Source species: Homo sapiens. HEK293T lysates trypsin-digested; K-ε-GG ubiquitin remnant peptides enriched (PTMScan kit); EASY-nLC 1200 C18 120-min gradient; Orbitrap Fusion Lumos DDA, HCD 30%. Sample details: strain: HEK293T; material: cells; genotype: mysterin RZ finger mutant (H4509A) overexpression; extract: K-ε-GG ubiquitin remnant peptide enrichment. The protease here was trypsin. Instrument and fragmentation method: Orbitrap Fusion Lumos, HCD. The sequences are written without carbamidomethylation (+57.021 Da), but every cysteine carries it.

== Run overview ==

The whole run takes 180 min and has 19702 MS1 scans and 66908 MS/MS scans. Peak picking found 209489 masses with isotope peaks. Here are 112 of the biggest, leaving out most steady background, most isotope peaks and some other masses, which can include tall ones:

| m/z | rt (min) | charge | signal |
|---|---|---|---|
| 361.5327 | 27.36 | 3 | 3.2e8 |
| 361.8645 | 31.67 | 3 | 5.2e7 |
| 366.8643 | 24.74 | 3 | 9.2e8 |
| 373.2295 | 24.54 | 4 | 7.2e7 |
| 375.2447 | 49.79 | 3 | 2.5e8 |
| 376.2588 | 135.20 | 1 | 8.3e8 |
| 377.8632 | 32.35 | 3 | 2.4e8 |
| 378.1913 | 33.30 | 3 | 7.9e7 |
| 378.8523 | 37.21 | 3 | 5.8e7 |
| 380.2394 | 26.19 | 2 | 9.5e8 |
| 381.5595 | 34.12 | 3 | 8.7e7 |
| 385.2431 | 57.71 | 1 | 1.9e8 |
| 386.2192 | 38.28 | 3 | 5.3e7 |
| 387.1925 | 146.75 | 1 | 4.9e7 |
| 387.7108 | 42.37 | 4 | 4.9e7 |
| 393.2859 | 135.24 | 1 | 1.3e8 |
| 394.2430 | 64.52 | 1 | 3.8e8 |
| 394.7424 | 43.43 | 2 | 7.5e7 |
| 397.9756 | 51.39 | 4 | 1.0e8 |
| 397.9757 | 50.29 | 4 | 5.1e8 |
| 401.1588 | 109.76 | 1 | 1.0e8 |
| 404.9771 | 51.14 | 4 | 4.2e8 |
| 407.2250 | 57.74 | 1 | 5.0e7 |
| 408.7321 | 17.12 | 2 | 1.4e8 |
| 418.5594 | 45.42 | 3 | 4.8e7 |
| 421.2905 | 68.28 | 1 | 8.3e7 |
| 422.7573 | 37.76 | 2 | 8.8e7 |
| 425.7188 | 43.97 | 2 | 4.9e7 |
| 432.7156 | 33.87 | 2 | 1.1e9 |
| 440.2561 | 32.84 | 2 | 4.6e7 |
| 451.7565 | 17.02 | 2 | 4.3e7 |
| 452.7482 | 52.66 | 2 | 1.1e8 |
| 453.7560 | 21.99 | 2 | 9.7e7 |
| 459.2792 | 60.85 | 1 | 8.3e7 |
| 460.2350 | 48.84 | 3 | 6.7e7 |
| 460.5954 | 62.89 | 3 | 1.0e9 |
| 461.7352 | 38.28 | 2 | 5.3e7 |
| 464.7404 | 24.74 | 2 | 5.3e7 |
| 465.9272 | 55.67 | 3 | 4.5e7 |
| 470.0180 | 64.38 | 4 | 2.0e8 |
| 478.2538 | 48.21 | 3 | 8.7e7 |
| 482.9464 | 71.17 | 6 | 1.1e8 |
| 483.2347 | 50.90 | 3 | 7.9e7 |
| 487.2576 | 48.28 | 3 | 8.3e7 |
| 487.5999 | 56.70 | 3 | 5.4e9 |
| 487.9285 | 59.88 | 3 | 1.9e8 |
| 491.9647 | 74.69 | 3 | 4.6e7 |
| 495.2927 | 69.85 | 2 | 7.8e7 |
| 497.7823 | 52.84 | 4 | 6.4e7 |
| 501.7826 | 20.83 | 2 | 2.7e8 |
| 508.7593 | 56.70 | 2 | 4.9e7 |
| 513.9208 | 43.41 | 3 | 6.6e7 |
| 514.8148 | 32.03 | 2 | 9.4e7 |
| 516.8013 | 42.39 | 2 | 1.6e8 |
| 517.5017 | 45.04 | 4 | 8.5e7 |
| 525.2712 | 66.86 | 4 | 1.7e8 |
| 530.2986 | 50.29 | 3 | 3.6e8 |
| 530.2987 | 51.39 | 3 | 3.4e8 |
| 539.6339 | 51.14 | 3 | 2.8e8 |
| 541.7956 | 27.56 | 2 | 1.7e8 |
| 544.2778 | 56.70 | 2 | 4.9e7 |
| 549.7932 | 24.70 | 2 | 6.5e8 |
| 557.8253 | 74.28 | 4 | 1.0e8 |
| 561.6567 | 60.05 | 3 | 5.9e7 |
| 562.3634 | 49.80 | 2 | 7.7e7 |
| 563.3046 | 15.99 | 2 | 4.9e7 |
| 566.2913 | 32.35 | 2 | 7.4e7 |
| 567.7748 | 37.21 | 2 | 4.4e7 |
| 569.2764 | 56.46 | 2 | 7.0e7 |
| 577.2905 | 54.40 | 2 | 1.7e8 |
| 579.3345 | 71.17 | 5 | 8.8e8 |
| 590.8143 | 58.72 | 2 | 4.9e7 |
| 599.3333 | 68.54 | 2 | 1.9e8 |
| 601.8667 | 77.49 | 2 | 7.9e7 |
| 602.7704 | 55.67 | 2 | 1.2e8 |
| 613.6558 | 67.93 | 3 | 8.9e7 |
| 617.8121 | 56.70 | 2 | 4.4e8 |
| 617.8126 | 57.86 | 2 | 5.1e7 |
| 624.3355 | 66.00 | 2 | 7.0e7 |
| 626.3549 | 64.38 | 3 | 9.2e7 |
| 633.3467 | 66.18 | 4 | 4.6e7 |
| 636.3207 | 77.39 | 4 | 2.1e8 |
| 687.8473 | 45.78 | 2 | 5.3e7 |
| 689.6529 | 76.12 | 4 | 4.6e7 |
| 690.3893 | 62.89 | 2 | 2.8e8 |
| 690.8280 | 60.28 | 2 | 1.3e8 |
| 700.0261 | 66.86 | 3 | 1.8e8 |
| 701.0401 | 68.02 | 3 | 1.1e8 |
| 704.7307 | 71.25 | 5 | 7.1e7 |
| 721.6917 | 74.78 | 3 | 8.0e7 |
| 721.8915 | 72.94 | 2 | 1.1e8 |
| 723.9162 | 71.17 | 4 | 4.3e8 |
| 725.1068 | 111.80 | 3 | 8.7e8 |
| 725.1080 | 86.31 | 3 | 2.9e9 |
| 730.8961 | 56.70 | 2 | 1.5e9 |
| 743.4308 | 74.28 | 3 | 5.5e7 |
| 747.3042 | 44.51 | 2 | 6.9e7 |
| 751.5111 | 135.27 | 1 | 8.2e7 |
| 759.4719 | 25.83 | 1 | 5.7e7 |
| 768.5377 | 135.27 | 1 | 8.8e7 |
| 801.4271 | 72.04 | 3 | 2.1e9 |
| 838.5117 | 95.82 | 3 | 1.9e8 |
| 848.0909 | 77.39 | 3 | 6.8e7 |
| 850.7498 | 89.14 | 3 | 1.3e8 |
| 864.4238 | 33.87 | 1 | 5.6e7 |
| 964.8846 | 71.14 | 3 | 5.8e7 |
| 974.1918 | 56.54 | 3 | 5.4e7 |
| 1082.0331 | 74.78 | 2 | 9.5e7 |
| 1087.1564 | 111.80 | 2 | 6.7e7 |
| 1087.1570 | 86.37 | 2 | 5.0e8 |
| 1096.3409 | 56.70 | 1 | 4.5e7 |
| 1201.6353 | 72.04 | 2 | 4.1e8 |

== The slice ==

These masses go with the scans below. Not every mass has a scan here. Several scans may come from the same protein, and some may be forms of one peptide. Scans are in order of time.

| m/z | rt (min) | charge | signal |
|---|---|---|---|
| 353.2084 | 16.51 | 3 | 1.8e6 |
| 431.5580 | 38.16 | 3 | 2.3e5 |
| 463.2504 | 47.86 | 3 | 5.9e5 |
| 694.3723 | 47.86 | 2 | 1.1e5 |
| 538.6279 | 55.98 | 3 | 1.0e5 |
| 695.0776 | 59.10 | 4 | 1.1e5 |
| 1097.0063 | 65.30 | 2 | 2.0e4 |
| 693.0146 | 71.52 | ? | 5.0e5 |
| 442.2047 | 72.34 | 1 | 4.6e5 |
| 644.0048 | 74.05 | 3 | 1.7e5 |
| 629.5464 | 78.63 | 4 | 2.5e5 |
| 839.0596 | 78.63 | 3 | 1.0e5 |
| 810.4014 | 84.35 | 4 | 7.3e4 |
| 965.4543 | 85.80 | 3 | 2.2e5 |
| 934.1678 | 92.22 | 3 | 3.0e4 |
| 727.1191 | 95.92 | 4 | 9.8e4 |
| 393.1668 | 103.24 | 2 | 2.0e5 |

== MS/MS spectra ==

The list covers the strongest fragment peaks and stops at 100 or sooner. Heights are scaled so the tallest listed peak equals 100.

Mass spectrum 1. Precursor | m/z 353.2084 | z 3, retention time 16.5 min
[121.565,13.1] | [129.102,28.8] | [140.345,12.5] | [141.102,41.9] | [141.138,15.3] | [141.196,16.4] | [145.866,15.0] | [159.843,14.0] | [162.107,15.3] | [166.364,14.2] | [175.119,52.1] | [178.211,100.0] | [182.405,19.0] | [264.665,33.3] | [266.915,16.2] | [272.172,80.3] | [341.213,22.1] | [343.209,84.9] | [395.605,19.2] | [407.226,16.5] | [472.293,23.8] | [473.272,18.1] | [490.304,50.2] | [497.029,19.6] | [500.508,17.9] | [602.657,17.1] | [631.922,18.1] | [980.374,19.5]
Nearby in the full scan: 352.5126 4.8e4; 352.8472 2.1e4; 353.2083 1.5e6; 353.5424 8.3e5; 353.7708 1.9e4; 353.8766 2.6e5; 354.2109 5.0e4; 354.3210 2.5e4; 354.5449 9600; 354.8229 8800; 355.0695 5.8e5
Interpretation: no peptide assigned

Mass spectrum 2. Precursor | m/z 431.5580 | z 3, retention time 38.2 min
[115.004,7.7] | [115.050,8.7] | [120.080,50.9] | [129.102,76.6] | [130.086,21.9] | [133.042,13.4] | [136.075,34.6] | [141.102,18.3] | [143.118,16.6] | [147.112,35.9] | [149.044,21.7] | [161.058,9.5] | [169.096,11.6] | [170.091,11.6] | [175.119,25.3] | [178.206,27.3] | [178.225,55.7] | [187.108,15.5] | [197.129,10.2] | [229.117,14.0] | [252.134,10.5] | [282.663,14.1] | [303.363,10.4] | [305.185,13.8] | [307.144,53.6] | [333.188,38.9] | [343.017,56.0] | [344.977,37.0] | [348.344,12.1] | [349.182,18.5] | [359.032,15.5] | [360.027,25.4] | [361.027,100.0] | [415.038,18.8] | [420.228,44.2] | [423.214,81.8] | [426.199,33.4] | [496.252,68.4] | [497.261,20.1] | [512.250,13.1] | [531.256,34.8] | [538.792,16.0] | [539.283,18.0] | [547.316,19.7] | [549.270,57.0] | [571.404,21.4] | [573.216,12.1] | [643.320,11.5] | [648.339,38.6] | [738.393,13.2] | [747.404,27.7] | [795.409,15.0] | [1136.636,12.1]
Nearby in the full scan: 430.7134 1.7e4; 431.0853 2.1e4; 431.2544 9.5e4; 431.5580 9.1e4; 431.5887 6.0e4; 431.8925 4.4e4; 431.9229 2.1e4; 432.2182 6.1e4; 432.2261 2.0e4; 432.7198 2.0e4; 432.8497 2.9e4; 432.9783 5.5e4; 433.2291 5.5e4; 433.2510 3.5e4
Interpretation: no reliable match

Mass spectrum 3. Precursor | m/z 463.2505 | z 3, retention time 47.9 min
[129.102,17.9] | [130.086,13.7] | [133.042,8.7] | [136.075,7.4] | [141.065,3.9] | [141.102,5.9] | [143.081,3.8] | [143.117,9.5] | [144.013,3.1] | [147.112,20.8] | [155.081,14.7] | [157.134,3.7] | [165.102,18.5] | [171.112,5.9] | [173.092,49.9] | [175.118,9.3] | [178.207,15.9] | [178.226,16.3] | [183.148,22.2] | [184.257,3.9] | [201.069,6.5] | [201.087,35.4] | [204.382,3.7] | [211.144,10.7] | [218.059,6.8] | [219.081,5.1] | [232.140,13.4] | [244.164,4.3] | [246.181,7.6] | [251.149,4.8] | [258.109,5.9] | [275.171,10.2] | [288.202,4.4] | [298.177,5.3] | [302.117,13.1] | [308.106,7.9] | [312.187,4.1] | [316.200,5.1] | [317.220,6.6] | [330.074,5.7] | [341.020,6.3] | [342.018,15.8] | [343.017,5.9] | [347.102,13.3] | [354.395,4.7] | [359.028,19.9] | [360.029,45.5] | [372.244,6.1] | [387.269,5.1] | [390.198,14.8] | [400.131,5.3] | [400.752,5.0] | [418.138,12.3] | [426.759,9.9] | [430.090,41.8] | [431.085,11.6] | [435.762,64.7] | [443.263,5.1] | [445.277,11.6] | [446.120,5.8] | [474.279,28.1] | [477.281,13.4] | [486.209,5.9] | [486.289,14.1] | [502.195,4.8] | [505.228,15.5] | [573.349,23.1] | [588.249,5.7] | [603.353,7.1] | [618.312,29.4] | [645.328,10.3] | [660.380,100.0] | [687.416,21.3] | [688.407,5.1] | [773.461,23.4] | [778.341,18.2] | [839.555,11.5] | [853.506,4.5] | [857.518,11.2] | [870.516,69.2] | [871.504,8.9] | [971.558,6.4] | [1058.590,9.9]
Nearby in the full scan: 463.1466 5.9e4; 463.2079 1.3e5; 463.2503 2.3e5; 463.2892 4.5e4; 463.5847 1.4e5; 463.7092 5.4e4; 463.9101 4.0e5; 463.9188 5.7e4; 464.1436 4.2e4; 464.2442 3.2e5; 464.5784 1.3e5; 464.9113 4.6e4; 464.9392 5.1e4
Interpretation: CGEALGLK(gg)QAVK
Assignment confidence: 90%
Source protein: General transcription factor II-I (GTF2I, P78347)
Explained peaks: 129.102 -> y1-H2O | 130.086 -> y1-NH3 | 133.042 -> a1 | 147.112 -> y1 | 218.059 -> b2 | 246.181 -> y2 | 317.220 -> y3 | 347.102 -> b3 | 400.131 -> b4-H2O | 400.752 -> y6++ | 418.138 -> b4 | 445.277 -> y4 | 588.249 -> b6 | 687.416 -> y5 | 857.518 -> y7

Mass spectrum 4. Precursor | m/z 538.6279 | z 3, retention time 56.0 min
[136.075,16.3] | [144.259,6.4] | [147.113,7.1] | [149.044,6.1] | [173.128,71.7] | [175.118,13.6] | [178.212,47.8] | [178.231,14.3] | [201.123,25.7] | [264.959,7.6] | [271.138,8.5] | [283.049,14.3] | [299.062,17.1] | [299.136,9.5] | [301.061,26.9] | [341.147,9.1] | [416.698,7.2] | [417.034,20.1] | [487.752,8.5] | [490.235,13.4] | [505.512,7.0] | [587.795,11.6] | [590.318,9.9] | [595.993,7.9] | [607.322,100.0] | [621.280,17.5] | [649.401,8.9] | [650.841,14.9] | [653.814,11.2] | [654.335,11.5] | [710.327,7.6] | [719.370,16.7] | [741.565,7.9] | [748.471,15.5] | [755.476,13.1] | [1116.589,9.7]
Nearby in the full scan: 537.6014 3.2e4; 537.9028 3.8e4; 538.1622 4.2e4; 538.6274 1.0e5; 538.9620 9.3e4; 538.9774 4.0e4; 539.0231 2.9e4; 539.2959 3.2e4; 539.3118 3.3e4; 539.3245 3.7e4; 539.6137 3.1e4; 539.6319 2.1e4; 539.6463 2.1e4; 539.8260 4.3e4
Interpretation: SILSPGGSCGPIK(gg)VK
Assignment confidence: 80%
Alternatives: SILSPGGSCGPIKVK(gg) (10%)
The doubt is over which residue is modified.
Source protein: General transcription factor II-I (GTF2I, P78347)
Explained peaks for the leading candidate: 147.113 -> y1 | 173.128 -> a2 | 201.123 -> b2 | 299.136 -> int(SPGG) | 607.322 -> y11++ | 650.841 -> y12++ | 755.476 -> y6 | 1116.589 -> y10

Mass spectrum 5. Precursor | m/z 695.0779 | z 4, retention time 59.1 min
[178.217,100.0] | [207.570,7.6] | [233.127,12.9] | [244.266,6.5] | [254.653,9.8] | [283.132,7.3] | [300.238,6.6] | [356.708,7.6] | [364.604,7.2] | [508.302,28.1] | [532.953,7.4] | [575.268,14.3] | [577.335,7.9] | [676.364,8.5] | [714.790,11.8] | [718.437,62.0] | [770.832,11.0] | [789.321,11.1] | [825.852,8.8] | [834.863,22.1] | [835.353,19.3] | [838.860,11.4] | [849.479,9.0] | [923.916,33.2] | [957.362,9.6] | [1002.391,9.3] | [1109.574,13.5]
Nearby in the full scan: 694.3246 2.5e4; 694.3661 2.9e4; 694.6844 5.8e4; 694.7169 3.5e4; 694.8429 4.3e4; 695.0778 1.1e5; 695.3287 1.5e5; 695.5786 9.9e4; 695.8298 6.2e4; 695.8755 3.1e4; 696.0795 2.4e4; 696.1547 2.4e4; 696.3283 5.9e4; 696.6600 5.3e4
Interpretation: SHNEACQENK(gg)DLQPYMPIPHVR
Assignment confidence: 60%
Source protein: Inner nuclear membrane protein Man1 (LEMD3, Q9Y2U8), if the peptide is right
Explained peaks: 254.653 -> y4++ | 508.302 -> y4 | 718.437 -> y6 | 770.832 -> b12++ | 825.852 -> b13-H2O++ | 834.863 -> b13++ | 849.479 -> y7 | 1109.574 -> y9

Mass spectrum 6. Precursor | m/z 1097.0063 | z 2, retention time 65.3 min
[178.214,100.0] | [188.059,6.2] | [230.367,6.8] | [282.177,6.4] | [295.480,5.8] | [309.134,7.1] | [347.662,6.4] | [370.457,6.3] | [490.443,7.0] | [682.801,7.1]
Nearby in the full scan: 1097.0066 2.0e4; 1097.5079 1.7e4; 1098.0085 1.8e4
Interpretation: none found

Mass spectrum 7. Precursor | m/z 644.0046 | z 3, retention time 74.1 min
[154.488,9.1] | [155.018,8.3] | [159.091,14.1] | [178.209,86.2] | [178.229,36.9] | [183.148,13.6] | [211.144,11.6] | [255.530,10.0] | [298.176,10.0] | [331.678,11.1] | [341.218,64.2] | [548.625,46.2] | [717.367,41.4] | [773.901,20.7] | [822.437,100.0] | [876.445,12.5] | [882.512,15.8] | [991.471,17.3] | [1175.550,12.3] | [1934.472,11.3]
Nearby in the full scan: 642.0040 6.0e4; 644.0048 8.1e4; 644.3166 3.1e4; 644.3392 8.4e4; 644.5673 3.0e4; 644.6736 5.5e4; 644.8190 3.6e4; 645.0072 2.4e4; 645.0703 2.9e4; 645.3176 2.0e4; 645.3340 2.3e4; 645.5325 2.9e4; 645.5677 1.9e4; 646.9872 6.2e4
Interpretation: (ac)-MLPLSIK(gg)DDEYKPPK
Assignment confidence: 90%
Source protein: Zinc transporter 7 (SLC30A7, Q8NEW0)
Explained peaks: 183.148 -> int(LP-CO) | 211.144 -> int(LP) | 298.176 -> int(PLS) | 341.218 -> y3 | 548.625 -> y13+++ | 717.367 -> y11++ | 773.901 -> y12++ | 822.437 -> y13++ | 876.445 -> y7 | 991.471 -> y8

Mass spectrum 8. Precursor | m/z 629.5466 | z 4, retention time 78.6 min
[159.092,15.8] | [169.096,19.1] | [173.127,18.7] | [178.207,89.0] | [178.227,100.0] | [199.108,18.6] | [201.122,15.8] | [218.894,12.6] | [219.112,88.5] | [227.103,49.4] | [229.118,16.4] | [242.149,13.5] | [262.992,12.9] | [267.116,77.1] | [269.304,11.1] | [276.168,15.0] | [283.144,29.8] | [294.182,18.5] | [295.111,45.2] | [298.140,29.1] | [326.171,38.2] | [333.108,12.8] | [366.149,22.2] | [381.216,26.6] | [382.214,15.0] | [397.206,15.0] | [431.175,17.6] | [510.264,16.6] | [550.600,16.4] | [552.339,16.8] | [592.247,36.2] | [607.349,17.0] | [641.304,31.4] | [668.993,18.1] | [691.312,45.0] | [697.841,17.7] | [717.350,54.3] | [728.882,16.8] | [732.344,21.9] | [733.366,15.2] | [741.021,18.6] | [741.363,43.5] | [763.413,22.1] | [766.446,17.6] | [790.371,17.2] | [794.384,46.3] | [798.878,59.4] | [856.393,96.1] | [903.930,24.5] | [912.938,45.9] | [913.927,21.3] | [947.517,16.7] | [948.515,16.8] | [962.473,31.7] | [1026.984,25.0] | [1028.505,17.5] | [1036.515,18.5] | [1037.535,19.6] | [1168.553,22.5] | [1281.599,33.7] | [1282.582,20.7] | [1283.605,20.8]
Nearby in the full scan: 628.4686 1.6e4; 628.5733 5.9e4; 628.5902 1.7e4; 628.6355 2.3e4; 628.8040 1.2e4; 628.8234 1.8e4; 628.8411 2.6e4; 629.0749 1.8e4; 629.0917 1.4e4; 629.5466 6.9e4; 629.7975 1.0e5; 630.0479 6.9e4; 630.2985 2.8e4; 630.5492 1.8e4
Interpretation: YMAPEVLDDSINMK(gg)HFESFK
Assignment confidence: 99%
Source protein: TGF-beta receptor type-1 (TGFBR1, P36897)
Explained peaks: 169.096 -> int(AP) | 173.127 -> int(SI-CO) | 199.108 -> int(PE-CO) | 201.122 -> int(SI) | 227.103 -> int(PE) | 229.118 -> int(EV) | 267.116 -> a2 | 294.182 -> y2 | 295.111 -> b2 | 298.140 -> int(APE) | 326.171 -> int(PEV) | 366.149 -> b3 | 381.216 -> y3 | 397.206 -> int(APEV) | 431.175 -> int(LDDS) | 510.264 -> y4 | 592.247 -> b5 | 641.304 -> y9++ | 691.312 -> b6 | 697.841 -> y10++ | 717.350 -> y17+++ | 732.344 -> y11-H2O++ | 741.021 -> y18+++ | 741.363 -> y11++ | 790.371 -> b19+++ | 794.384 -> y6 | 798.878 -> y12++ | 856.393 -> y13++ | 903.930 -> y14-H2O++ | 912.938 -> y14++ | 962.473 -> y15++ | 1026.984 -> y16++ | 1036.515 -> y7 | 1281.599 -> y9

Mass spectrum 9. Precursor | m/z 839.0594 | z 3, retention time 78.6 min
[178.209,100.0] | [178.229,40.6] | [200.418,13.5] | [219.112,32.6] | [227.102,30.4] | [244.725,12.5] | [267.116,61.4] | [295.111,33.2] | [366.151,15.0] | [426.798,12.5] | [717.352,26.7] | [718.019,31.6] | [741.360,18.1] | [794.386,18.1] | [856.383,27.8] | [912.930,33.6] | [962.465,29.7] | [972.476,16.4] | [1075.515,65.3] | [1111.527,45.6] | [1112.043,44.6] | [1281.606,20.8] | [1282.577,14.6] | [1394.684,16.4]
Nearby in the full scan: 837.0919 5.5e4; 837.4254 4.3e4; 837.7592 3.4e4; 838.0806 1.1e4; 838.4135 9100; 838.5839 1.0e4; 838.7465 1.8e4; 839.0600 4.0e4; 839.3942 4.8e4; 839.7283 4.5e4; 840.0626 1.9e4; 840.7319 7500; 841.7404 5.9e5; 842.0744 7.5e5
Same neutral mass as scan 8, at another charge and at about the same time. Shared peaks include scan 8's b2, b3, y6, y9, y11++, y13++, y14++ and y15++.
Interpretation: YMAPEVLDDSINMK(gg)HFESFK
Assignment confidence: 90%
Source protein: TGF-beta receptor type-1 (TGFBR1, P36897)
Explained peaks: 227.102 -> int(PE) | 267.116 -> a2 | 295.111 -> b2 | 366.151 -> b3 | 741.360 -> y11++ | 794.386 -> y6 | 856.383 -> y13++ | 912.930 -> y14++ | 962.465 -> y15++ | 1075.515 -> y17++ | 1281.606 -> y9 | 1394.684 -> y10

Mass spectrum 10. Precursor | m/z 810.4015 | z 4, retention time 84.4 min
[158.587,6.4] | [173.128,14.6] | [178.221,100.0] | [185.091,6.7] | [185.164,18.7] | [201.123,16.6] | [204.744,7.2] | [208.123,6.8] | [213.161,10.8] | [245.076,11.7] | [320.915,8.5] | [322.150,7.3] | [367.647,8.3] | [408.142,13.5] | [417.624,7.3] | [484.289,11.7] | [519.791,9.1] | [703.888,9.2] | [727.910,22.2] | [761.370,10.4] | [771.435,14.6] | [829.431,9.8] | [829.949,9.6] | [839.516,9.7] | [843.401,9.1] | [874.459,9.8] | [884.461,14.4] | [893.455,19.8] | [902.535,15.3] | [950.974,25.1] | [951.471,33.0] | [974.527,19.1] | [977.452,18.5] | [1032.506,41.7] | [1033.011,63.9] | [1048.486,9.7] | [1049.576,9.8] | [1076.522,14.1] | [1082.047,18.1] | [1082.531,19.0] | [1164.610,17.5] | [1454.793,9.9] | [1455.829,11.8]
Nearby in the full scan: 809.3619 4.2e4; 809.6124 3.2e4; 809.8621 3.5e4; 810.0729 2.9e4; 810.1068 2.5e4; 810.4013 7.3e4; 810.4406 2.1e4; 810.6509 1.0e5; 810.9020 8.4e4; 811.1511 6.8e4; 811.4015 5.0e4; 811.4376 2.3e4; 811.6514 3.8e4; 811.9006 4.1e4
Interpretation: LVEYDIDEVVYDEDSPYQNIK(gg)ILHSK
Assignment confidence: 80%
Alternatives: LVEYDIDEVVYDEDSPYQNIKILHSK(gg) (5%)
The doubt is over which residue is modified.
Source protein: Spermine synthase (SMS, P52788)
Explained peaks for the leading candidate: 185.164 -> a2 | 213.161 -> b2 | 408.142 -> int(EYD) | 484.289 -> y4 | 727.910 -> y11++ | 771.435 -> y12++ | 839.516 -> y6 | 884.461 -> y14-H2O++ | 893.455 -> y14++ | 950.974 -> y15++ | 951.471 -> y15++ 13C | 977.452 -> b8 | 1032.506 -> y16++ | 1033.011 -> y16++ 13C | 1076.522 -> b9 | 1082.047 -> y17++ | 1454.793 -> y11

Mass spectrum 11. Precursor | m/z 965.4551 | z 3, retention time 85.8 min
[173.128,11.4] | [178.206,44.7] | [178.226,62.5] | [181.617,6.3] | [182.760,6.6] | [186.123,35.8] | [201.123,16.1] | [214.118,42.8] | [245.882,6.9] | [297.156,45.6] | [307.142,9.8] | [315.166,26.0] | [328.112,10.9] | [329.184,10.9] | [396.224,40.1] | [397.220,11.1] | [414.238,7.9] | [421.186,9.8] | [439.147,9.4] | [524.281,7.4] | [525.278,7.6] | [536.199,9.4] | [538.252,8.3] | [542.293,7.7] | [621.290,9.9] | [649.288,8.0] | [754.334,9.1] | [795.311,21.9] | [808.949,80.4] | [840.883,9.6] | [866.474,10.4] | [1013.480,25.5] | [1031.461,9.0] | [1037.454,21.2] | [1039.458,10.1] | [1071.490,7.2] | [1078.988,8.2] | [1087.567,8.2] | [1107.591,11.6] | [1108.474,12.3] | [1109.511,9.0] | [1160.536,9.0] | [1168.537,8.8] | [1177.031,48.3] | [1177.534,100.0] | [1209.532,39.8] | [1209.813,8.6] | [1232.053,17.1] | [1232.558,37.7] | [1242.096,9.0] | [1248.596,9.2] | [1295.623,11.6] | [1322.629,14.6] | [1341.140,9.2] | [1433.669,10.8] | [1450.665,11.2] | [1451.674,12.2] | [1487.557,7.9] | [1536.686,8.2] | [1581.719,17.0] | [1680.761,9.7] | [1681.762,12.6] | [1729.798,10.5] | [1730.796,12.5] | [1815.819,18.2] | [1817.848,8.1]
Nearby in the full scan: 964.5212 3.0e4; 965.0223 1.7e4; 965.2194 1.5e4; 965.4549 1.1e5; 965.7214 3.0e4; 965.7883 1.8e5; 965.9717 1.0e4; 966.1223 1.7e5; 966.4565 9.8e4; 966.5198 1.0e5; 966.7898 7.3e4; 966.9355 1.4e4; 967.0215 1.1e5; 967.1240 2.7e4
Interpretation: NVTVQPDDPISFMQLTAK(gg)NEMNCK
Assignment confidence: 99%
Source protein: Coatomer subunit beta (COPB1, P53618)
Explained peaks: 173.128 -> int(VT-CO) | 186.123 -> a2 | 201.123 -> int(VT) | 214.118 -> b2 | 297.156 -> b3-H2O | 307.142 -> y2 | 315.166 -> b3 | 328.112 -> int(PDD) | 329.184 -> int(TVQ) | 396.224 -> b4-H2O | 414.238 -> b4 | 421.186 -> y3 | 524.281 -> b5-H2O | 538.252 -> int(PDDPI) | 542.293 -> b5 | 795.311 -> y6 | 1013.480 -> y16++ | 1037.454 -> y7 | 1177.031 -> y19++ | 1177.534 -> y19++ 13C | 1209.532 -> y9 | 1232.053 -> y20-H2O++ | 1232.558 -> y20-NH3++ | 1295.623 -> b12-H2O | 1322.629 -> y10 | 1450.665 -> y11 | 1451.674 -> y11 13C | 1581.719 -> y12 | 1815.819 -> y14

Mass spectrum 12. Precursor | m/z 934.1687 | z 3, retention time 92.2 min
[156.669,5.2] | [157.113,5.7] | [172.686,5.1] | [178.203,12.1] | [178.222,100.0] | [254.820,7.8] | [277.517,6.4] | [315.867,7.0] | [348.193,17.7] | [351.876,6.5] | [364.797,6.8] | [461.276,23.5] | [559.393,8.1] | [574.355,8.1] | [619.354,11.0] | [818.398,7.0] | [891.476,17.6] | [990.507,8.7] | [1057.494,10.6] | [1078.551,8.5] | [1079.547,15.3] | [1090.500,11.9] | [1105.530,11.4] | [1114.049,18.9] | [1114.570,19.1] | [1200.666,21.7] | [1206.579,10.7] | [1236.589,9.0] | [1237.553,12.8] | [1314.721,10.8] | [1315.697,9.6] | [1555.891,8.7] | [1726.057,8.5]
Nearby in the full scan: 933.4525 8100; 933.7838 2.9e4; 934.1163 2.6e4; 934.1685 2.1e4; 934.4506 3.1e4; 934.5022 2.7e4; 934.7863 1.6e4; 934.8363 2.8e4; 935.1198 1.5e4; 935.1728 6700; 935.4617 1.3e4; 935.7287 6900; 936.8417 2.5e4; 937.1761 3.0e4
Interpretation: ALYLIATN(deam)GTPELQNPEK(gg)LSPIFR
Assignment confidence: 90%
Source protein: Serine/threonine-protein kinase PAK 2 (PAK2, Q13177)
Explained peaks: 348.193 -> b3 | 461.276 -> b4 | 574.355 -> b5 | 619.354 -> y5 | 891.476 -> y14++ | 1078.551 -> y18++ | 1114.049 -> y19++ | 1200.666 -> y9 | 1314.721 -> y10

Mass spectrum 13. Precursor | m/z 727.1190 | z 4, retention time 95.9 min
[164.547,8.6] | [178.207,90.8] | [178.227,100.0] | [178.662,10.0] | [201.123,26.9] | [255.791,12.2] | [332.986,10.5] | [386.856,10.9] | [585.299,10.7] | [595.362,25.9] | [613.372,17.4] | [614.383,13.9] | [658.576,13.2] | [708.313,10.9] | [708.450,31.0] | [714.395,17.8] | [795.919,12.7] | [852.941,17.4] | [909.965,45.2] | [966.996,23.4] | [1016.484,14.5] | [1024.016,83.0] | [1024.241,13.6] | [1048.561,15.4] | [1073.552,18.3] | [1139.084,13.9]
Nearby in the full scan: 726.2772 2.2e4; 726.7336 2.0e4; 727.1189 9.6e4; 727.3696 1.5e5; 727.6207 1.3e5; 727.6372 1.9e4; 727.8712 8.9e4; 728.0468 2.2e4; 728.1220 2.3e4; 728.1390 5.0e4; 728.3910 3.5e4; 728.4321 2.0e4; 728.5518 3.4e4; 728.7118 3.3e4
Interpretation: VTVNTNMVDLNDYLQHILKSTNMK(gg)
Assignment confidence: 55%
Alternatives: VTVNTNMVDLNDYLQHILK(gg)STNMK (35%)
The doubt is over which residue is modified.
Source protein: Coatomer subunit beta (COPB1, P53618)
Explained peaks for the leading candidate: 201.123 -> b2 | 852.941 -> y13++ | 909.965 -> y14++ | 1024.016 -> y16++ | 1073.552 -> y17++ | 1139.084 -> y18++

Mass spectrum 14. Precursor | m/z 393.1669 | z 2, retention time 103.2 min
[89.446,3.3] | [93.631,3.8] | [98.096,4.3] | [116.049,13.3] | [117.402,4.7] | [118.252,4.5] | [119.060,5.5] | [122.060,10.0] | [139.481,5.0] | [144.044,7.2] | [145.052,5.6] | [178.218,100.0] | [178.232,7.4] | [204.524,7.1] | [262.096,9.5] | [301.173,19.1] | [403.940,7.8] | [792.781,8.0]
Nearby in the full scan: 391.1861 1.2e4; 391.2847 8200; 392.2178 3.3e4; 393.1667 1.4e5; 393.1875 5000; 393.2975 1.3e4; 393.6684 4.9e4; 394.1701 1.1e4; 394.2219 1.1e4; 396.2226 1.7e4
Interpretation: no peptide assigned

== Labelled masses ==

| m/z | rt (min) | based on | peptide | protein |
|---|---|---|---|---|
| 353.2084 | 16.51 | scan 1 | not assigned | - |
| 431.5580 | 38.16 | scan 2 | not assigned | - |
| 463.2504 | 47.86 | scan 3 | CGEALGLK(gg)QAVK | GTF2I |
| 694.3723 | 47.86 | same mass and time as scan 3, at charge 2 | CGEALGLK(gg)QAVK | GTF2I |
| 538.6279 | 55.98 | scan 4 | SILSPGGSCGPIK(gg)VK (site uncertain) | GTF2I |
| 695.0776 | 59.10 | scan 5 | SHNEACQENK(gg)DLQPYMPIPHVR (uncertain) | LEMD3, if the peptide is right |
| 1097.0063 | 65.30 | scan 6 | not assigned | - |
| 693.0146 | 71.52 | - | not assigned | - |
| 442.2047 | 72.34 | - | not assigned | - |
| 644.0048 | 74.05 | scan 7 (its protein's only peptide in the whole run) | (ac)-MLPLSIK(gg)DDEYKPPK | SLC30A7 (rests on one peptide) |
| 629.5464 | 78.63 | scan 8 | YMAPEVLDDSINMK(gg)HFESFK | TGFBR1 |
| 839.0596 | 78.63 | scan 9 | YMAPEVLDDSINMK(gg)HFESFK | TGFBR1 |
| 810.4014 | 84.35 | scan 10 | LVEYDIDEVVYDEDSPYQNIK(gg)ILHSK (site uncertain) | SMS |
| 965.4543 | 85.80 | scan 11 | NVTVQPDDPISFMQLTAK(gg)NEMNCK | COPB1 |
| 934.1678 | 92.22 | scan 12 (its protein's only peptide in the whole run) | ALYLIATN(deam)GTPELQNPEK(gg)LSPIFR | PAK2 (rests on one peptide) |
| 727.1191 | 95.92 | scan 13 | VTVNTNMVDLNDYLQHILKSTNMK(gg) (site uncertain) | COPB1 |
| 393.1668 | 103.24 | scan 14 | not assigned | - |

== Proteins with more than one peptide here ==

- Scans 3 and 4: 2 peptides of General transcription factor II-I (GTF2I, P78347). These scans cover residues 207-221 and 745-756 of its 998 residues.
- Scans 11 and 13: 2 peptides of Coatomer subunit beta (COPB1, P53618). These scans cover residues 662-685 and 853-876 of its 953 residues.